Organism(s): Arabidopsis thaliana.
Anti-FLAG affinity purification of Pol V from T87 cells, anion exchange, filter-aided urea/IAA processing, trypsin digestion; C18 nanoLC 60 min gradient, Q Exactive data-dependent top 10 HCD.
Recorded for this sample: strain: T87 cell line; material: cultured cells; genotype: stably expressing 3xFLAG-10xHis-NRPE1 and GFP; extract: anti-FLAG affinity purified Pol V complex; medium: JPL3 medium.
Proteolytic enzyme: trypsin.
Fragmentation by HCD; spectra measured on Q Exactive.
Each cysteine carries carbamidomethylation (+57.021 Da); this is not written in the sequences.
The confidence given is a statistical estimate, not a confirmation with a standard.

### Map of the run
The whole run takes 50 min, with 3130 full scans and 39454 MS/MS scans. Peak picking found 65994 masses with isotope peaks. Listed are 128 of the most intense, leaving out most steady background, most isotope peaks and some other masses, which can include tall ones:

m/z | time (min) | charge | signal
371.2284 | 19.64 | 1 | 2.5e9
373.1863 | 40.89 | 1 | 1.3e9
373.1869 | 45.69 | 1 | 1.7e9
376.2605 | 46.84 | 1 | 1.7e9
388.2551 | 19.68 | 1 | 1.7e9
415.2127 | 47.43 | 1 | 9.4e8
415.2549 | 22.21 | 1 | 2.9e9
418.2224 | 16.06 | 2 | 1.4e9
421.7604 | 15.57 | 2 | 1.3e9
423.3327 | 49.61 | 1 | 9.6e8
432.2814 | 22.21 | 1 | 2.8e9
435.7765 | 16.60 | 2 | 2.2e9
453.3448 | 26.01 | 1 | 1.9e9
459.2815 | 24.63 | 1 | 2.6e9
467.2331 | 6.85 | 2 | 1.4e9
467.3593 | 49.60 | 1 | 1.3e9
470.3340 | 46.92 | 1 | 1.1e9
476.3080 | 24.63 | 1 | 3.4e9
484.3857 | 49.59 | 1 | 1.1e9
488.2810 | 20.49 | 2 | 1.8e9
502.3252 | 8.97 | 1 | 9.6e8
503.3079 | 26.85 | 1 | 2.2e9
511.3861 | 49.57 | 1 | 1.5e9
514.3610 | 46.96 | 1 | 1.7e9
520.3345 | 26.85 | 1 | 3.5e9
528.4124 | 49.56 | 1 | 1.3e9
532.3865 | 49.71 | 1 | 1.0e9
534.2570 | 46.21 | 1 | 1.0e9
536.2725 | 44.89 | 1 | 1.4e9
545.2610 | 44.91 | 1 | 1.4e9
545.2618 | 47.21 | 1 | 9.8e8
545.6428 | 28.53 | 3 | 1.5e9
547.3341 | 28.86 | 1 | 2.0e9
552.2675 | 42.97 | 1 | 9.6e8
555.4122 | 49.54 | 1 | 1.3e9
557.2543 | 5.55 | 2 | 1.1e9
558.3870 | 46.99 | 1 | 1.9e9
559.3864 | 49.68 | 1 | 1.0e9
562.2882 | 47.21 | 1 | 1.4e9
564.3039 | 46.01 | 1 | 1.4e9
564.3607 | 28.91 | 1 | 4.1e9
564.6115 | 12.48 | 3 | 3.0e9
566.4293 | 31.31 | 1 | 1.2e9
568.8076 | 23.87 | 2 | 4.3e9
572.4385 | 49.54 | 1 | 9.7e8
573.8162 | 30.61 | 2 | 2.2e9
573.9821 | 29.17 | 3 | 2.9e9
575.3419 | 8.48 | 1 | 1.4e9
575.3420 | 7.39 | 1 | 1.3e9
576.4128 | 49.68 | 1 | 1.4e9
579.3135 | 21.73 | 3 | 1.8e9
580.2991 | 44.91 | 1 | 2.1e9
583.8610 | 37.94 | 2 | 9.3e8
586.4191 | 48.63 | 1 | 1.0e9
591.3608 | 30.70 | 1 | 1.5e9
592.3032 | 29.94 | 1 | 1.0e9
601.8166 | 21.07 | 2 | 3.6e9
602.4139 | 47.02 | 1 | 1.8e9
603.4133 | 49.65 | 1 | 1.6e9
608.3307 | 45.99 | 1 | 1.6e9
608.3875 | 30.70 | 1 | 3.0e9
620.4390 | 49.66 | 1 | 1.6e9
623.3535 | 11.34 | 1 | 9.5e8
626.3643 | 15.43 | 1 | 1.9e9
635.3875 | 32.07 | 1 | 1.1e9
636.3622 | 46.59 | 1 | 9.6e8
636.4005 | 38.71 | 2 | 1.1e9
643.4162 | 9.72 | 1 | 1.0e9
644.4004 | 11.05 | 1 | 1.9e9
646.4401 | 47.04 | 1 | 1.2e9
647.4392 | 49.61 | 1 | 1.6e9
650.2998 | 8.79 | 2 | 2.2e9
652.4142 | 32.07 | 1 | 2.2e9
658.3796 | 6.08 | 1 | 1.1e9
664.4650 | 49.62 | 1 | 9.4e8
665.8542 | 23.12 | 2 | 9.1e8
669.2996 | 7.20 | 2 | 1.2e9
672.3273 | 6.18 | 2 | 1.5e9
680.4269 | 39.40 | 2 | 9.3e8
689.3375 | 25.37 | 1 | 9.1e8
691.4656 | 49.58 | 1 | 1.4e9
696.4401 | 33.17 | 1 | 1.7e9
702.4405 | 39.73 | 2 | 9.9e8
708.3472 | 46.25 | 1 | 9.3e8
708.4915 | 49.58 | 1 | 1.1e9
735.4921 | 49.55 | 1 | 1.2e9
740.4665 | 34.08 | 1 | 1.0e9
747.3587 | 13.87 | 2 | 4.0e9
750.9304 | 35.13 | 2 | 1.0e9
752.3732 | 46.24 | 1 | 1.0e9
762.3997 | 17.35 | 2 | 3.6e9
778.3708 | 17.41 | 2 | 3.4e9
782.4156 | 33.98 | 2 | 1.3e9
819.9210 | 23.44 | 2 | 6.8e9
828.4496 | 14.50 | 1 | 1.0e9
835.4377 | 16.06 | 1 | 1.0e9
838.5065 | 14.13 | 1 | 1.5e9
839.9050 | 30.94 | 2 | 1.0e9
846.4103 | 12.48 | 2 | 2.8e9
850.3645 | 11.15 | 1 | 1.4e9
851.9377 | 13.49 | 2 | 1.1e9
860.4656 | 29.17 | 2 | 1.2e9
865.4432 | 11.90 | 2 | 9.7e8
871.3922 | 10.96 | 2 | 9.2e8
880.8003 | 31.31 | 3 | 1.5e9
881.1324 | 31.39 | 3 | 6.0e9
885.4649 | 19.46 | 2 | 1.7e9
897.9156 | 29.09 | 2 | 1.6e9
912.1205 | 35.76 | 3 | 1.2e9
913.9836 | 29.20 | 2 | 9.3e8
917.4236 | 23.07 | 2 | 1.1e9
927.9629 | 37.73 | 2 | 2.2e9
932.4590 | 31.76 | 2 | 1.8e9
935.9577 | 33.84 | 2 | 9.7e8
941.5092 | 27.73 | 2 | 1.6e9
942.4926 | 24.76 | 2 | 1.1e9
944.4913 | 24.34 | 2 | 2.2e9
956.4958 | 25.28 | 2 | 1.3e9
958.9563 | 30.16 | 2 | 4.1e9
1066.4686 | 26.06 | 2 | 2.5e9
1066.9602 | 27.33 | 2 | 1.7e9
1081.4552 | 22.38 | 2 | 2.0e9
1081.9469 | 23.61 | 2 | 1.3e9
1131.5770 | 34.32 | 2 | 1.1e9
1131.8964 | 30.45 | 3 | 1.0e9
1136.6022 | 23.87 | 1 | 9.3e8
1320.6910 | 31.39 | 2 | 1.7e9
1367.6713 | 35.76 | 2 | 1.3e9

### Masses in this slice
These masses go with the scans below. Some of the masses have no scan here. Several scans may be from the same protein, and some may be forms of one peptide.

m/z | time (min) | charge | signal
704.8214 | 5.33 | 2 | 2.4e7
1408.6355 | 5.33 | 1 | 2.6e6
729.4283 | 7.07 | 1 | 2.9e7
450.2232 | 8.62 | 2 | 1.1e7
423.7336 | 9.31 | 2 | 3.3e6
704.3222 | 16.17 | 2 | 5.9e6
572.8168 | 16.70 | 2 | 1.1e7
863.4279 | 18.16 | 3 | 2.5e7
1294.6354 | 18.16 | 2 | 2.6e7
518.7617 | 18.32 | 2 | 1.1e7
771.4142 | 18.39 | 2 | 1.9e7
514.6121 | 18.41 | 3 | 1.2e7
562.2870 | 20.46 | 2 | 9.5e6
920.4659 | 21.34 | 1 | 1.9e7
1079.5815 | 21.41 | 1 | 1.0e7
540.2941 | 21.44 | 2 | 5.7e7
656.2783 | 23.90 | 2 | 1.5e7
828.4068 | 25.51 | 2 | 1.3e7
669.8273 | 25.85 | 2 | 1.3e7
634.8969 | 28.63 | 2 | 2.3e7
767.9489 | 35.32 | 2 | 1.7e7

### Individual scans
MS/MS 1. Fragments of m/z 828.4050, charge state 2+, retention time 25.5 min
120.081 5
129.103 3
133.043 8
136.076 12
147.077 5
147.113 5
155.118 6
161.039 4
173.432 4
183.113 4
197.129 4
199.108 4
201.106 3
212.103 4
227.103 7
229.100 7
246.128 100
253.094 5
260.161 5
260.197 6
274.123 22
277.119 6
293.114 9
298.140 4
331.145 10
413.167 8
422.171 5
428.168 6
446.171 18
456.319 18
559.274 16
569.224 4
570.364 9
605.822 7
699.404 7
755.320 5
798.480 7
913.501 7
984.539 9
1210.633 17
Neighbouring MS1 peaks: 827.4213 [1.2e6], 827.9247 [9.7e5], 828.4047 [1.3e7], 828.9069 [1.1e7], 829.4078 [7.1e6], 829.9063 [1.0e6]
Shortlist:
  CIGDPEADVENPVLK: 99%
Ion assignments: 147.113 y1, 260.197 y2, 456.319 y4, 570.364 y5, 699.404 y6, 798.480 y7, 913.501 y8, 984.539 y9, 1210.633 y11, 605.822 y11 2+, 274.123 b2, 331.145 b3, 446.171 b4, 129.103 y1-H2O, 133.043 a1, 246.128 a2, 197.129 int. PV, 199.108 int. PE-CO, 212.103 int. NP, 227.103 int. PE, 298.140 int. PEA, 413.167 int. DPEA

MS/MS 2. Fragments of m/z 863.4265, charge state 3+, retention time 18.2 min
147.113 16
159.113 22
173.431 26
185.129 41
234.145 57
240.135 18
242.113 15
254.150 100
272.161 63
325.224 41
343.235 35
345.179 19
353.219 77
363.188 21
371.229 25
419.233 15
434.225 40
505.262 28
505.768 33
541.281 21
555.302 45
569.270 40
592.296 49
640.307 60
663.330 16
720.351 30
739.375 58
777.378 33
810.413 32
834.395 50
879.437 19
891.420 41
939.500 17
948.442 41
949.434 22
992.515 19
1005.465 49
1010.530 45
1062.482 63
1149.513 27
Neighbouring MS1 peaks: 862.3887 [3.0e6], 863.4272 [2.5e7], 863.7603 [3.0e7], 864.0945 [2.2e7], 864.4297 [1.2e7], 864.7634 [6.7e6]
Shortlist:
  LASVPSGGGGGVAVASATSGGGGGGGASAAESK: 99%
Ion assignments: 147.113 y1, 234.145 y2, 363.188 y3, 434.225 y4, 505.262 y5, 592.296 y6, 663.330 y7, 720.351 y8, 777.378 y9, 834.395 y10, 891.420 y11, 948.442 y12, 1005.465 y13, 1062.482 y14, 1149.513 y15, 185.129 b2, 272.161 b3, 371.229 b4, 939.500 b12, 1010.530 b13, 345.179 y3-H2O, 254.150 b3-H2O, 353.219 b4-H2O, 992.515 b13-H2O, 343.235 a4, 242.113 int. PSG

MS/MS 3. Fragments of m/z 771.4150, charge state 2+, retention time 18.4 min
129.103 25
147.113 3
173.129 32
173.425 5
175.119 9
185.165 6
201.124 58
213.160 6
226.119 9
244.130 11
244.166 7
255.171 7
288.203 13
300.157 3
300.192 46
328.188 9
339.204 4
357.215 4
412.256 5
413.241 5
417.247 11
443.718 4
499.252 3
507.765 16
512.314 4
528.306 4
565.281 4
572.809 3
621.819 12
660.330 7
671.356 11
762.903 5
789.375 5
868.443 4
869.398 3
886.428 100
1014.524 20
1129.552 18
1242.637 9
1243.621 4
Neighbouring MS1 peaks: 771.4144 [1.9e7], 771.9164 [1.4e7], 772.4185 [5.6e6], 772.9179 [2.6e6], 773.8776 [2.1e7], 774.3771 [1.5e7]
Shortlist:
  SLVLDKPEQDELR: 99%
Ion assignments: 175.119 y1, 288.203 y2, 417.247 y3, 660.330 y5, 789.375 y6, 886.428 y7, 443.718 y7 2+, 1014.524 y8, 507.765 y8 2+, 1129.552 y9, 565.281 y9 2+, 1242.637 y10, 621.819 y10 2+, 671.356 y11 2+, 201.124 b2, 300.192 b3, 528.306 b5, 869.398 y7-NH3, 499.252 y8-NH3 2+, 173.129 a2, 762.903 prec-NH3 2+, 185.165 int. LV-CO, 213.160 int. LV, 244.130 int. DK, 328.188 int. VLD, 357.215 int. LDK

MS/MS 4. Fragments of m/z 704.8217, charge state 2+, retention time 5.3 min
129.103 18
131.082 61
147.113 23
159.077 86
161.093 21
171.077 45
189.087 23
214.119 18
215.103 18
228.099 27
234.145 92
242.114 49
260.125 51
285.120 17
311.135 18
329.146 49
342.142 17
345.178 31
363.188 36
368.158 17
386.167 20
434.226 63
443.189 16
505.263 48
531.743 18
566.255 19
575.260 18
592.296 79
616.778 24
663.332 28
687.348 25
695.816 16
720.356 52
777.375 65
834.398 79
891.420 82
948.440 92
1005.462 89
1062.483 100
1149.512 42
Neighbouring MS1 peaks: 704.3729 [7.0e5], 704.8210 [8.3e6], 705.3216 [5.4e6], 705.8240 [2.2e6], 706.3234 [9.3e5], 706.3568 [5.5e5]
Compared with scan 2, the neutral mass is about 1179.63 Da lighter. Shared peaks include that scan's y8, y9, y10, y11, y12, y13, y14 and y15.
Shortlist:
  SATSGGGGGGGASAAESK: 99%
Ion assignments: 147.113 y1, 234.145 y2, 363.188 y3, 434.226 y4, 505.263 y5, 592.296 y6, 663.332 y7, 720.356 y8, 777.375 y9, 834.398 y10, 891.420 y11, 948.440 y12, 1005.462 y13, 1062.483 y14, 531.743 y14 2+, 1149.512 y15, 575.260 y15 2+, 159.077 b2, 260.125 b3, 129.103 y1-H2O, 345.178 y3-H2O, 566.255 y15-H2O 2+, 616.778 y16-H2O 2+, 242.114 b3-H2O, 329.146 b4-H2O, 386.167 b5-H2O, 443.189 b6-H2O, 131.082 a2, 695.816 prec-H2O 2+, 161.093 int. TS-CO, 171.077 int. TS-H2O, 189.087 int. TS

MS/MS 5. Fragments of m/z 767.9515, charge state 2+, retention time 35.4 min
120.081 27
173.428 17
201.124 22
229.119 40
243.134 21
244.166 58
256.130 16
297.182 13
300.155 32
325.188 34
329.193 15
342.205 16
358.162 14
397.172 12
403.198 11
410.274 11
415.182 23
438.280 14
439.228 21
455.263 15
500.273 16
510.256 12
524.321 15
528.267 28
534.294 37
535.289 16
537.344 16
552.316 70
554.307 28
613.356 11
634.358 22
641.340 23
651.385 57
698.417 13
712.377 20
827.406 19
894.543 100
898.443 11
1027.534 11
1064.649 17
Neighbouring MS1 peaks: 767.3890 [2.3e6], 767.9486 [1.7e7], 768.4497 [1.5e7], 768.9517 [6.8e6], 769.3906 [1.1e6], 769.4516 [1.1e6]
Shortlist:
  LDLEGLPVQNLVPK: 99%
Ion assignments: 244.166 y2, 698.417 y6, 894.543 y8, 1064.649 y10, 229.119 b2, 342.205 b3, 528.267 b5, 510.256 b5-H2O, 201.124 a2, 500.273 a5, 300.155 int. LEG, 325.188 int. PVQ, 358.162 int. DLE, 415.182 int. DLEG, 439.228 int. PVQN, 455.263 int. VQNL, 552.316 int. PVQNL, 651.385 int. PVQNLV

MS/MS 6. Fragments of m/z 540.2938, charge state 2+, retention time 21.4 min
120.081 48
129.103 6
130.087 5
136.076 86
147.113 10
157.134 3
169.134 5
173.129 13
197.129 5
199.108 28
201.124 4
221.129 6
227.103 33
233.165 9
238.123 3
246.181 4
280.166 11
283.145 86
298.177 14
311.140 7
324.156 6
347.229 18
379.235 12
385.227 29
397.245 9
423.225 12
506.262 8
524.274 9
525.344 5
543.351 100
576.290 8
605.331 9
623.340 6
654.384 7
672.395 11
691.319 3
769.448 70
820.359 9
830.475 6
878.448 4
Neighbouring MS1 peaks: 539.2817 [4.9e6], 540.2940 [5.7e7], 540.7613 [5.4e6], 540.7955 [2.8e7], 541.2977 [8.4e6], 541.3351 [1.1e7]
Shortlist:
  YFPEPVTVK: 99%
Ion assignments: 147.113 y1, 246.181 y2, 347.229 y3, 543.351 y5, 672.395 y6, 769.448 y7, 385.227 y7 2+, 311.140 b2, 129.103 y1-H2O, 130.087 y1-NH3, 525.344 y5-H2O, 654.384 y6-H2O, 283.145 a2, 169.134 int. PV-CO, 173.129 int. VT-CO, 197.129 int. PV, 199.108 int. PE-CO, 201.124 int. VT, 227.103 int. PE, 280.166 int. PVT-H2O, 298.177 int. PVT, 324.156 int. PEP, 397.245 int. PVTV, 423.225 int. PEPV, 524.274 int. PEPVT, 623.340 int. PEPVTV, 120.081 imm. F, 136.076 imm. Y

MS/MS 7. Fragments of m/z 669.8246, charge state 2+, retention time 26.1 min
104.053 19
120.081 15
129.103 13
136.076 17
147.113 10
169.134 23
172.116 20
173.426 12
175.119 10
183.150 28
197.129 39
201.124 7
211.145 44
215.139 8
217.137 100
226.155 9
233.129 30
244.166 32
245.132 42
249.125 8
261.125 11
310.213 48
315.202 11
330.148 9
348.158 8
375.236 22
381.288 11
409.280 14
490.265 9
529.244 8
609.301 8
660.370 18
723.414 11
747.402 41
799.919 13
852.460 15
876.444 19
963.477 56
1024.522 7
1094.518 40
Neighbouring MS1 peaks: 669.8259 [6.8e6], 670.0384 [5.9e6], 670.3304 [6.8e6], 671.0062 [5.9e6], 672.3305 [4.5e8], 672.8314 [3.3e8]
Shortlist:
  MLMSESGIDLSR: 99%
Ion assignments: 175.119 y1, 375.236 y3, 490.265 y4, 660.370 y6, 747.402 y7, 876.444 y8, 963.477 y9, 1094.518 y10, 245.132 b2, 217.137 a2, 201.124 int. LS, 104.053 imm. M

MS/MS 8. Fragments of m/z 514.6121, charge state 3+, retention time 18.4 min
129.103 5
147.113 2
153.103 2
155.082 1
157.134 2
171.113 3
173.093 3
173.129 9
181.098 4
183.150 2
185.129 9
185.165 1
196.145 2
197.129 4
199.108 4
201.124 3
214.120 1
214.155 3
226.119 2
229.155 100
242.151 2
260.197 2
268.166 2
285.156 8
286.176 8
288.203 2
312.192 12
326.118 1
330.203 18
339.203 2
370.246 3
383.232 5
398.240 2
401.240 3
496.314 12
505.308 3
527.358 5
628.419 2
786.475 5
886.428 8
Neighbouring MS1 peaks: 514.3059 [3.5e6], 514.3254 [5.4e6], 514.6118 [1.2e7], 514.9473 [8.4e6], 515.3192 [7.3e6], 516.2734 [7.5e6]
The same neutral mass as scan 3, at another charge and at about the same time. Shared peaks include scan 3's b2, y2 and y7.
Shortlist:
  SLVLDKPEQDELR: 90%
Ion assignments: 288.203 y2, 886.428 y7, 201.124 b2, 173.129 a2

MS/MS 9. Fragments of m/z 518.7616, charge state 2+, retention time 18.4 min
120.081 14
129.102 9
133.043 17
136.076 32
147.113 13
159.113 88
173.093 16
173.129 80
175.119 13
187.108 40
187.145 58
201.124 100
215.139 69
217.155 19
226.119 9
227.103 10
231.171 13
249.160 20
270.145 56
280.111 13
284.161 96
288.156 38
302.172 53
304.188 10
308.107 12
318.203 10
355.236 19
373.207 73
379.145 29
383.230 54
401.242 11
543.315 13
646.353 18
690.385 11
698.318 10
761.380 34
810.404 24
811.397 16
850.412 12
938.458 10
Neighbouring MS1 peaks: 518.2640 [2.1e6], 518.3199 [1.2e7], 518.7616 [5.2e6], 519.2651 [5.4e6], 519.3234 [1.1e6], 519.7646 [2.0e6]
Shortlist:
  SVCFAVPEK: 99%
Ion assignments: 147.113 y1, 373.207 y3, 543.315 y5, 690.385 y6, 850.412 y7, 187.108 b2, 129.102 y1-H2O, 159.113 a2, 379.145 int. CFA, 120.081 imm. F, 133.043 imm. C(cam)

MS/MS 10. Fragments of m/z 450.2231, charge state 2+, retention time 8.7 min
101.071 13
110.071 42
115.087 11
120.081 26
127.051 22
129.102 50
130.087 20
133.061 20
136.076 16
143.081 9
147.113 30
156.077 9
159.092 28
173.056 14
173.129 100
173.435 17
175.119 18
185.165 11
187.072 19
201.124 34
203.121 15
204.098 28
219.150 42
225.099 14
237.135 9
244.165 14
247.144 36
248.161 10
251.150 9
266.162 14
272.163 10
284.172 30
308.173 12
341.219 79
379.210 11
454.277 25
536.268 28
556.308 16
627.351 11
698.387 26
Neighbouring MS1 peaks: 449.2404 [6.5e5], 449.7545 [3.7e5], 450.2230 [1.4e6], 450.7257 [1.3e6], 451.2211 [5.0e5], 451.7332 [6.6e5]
Shortlist:
  GDSWAVHK: 98%
Ion assignments: 147.113 y1, 284.172 y2, 454.277 y4, 173.056 b2, 129.102 y1-H2O, 130.087 y1-NH3, 266.162 y2-H2O, 110.071 imm. H, 159.092 imm. W

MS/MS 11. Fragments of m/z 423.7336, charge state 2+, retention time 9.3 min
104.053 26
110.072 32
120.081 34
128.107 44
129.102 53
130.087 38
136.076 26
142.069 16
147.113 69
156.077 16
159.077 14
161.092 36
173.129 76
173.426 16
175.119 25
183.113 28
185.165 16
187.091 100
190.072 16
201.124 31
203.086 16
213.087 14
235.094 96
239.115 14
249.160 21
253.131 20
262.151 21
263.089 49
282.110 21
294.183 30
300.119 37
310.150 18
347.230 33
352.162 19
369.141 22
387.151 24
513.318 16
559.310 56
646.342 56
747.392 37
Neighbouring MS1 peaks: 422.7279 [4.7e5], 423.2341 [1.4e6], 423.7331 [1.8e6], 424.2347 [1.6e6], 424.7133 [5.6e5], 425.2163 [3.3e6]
Shortlist:
  VTSPDSIK: 99%
Ion assignments: 147.113 y1, 347.230 y3, 559.310 y5, 646.342 y6, 747.392 y7, 201.124 b2, 129.102 y1-H2O, 130.087 y1-NH3, 183.113 b2-H2O, 173.129 a2, 282.110 int. SPD-H2O, 300.119 int. SPD, 387.151 int. SPDS

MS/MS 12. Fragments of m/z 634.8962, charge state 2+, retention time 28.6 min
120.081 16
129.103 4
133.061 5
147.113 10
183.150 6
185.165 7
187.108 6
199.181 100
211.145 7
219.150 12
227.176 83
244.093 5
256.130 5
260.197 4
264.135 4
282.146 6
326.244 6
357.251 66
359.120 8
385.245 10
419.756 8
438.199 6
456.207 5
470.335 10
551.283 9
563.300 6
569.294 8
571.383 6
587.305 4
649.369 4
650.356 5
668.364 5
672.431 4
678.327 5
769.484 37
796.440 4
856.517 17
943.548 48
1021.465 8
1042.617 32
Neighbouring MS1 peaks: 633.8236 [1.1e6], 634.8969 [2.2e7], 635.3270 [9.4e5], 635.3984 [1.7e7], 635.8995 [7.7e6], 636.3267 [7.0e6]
Shortlist:
  LLVSSPTTLPLK: 99%
Ion assignments: 147.113 y1, 260.197 y2, 357.251 y3, 470.335 y4, 571.383 y5, 672.431 y6, 769.484 y7, 385.245 y7 2+, 856.517 y8, 943.548 y9, 1042.617 y10, 227.176 b2, 326.244 b3, 129.103 y1-H2O, 419.756 y8-H2O 2+, 199.181 a2, 183.150 int. LP-CO, 187.108 int. VS, 211.145 int. LP

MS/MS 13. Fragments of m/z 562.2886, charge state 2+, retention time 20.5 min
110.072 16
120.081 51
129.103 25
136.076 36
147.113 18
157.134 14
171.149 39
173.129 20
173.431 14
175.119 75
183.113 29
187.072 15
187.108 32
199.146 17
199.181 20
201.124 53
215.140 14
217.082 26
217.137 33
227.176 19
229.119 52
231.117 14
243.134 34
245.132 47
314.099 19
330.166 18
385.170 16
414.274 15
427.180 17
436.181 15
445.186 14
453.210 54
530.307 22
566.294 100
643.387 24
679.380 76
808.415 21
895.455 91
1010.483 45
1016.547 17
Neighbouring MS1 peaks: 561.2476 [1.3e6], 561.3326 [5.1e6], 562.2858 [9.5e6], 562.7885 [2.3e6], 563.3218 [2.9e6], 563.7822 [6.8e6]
Shortlist:
  LDSEIIYDR: 99%
Ion assignments: 175.119 y1, 453.210 y3, 566.294 y4, 679.380 y5, 808.415 y6, 895.455 y7, 1010.483 y8, 229.119 b2, 436.181 y3-NH3, 427.180 b4-H2O, 201.124 a2, 199.181 int. II-CO, 215.140 int. EI-CO, 217.082 int. SE, 227.176 int. II, 243.134 int. EI, 330.166 int. SEI, 136.076 imm. Y

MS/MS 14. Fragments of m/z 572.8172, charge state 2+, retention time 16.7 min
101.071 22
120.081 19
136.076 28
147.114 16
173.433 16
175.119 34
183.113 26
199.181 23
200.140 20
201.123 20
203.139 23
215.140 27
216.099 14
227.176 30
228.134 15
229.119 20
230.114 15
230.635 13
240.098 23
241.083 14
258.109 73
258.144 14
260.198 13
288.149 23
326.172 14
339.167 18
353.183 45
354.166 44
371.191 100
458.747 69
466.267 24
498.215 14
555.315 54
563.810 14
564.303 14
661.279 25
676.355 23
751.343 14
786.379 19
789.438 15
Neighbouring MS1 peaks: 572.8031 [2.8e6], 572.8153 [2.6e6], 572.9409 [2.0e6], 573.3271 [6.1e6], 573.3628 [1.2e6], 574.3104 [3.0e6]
Shortlist:
  QVQLSEAEIK: 98%
Ion assignments: 147.114 y1, 260.198 y2, 676.355 y6, 789.438 y7, 228.134 b2, 339.167 b3-NH3, 101.071 a1, 200.140 a2, 563.810 prec-H2O 2+, 564.303 prec-NH3 2+

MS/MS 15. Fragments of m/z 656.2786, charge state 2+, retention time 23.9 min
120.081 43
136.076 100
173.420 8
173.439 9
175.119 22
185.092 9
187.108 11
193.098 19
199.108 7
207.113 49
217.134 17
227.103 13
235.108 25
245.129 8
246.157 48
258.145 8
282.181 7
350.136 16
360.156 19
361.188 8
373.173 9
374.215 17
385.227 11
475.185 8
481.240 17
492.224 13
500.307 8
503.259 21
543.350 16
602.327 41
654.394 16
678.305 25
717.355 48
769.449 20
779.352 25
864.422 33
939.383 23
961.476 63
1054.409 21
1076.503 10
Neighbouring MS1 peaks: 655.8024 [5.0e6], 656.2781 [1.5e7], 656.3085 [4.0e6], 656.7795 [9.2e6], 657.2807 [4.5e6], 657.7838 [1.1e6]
Shortlist:
  SGLDCTWMDAR: 99%
Ion assignments: 175.119 y1, 246.157 y2, 492.224 y4, 678.305 y5, 779.352 y6, 939.383 y7, 1054.409 y8, 258.145 b3, 373.173 b4

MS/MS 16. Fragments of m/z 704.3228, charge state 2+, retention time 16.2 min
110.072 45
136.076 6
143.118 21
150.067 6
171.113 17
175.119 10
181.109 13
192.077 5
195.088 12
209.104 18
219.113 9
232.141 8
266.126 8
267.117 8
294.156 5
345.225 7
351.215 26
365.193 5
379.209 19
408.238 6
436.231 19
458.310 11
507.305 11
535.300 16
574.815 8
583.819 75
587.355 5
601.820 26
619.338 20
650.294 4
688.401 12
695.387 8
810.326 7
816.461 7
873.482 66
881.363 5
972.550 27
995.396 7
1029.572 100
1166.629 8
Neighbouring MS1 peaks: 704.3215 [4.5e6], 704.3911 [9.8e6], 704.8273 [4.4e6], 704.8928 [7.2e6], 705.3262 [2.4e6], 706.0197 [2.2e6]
Shortlist:
  AVLENACSEMGAR: 90%
Ion assignments: 175.119 y1, 650.294 y6, 810.326 y7, 881.363 y8, 171.113 b2, 143.118 a2

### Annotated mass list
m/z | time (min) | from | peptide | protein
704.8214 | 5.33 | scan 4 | SATSGGGGGGGASAAESK | RPP2B
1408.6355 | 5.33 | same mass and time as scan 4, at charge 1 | SATSGGGGGGGASAAESK | RPP2B
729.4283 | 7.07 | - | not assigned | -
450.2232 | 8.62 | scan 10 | GDSWAVHK | AKHSDH1
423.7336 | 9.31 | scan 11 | VTSPDSIK | VSR1
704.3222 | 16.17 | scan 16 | AVLENACSEMGAR | ATPC
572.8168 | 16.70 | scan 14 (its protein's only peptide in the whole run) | QVQLSEAEIK | TOPP4 (rests on one peptide)
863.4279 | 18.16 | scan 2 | LASVPSGGGGGVAVASATSGGGGGGGASAAESK | RPP2B
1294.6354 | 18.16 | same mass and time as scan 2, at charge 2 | LASVPSGGGGGVAVASATSGGGGGGGASAAESK | RPP2B
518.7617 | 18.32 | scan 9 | SVCFAVPEK | AKHSDH1 (or a close relative)
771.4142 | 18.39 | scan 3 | SLVLDKPEQDELR | IQD29
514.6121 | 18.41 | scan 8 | SLVLDKPEQDELR | IQD29
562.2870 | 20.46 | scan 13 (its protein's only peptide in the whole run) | LDSEIIYDR | RNR1 (rests on one peptide)
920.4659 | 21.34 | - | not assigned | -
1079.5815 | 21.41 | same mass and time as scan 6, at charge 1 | YFPEPVTVK | -
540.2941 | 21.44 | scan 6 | YFPEPVTVK | -
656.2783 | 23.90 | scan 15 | SGLDCTWMDAR | AKHSDH1
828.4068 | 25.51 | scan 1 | CIGDPEADVENPVLK | VSR1
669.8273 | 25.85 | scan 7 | MLMSESGIDLSR | AKHSDH1
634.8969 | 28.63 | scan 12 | LLVSSPTTLPLK | IQD29
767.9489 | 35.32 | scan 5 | LDLEGLPVQNLVPK | AKHSDH1

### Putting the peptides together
- Scans 1 and 11: 2 peptides of Vacuolar-sorting receptor 1 (VSR1, P93026). These scans cover residues 30-37 and 337-351 of its 623 residues.
- Scans 2 and 4: 2 peptides of Large ribosomal subunit protein P2y (RPP2B, Q9SLF7). These scans cover residues 62-94 of its 115 residues.
- Scans 3, 8 and 12: 2 peptides of Protein IQ-DOMAIN 29 (IQD29, A0A1P8B0B7). These scans cover residues 212-223 and 424-436 of its 597 residues.
- Scans 5, 7, 9, 10 and 15: 5 peptides of Bifunctional aspartokinase/homoserine dehydrogenase 1, chloroplastic (AKHSDH1, Q9SA18). These scans cover residues 81-88, 221-231, 444-452, 597-608 and 783-796 of its 911 residues. 1 of the peptides could also come from a close relative.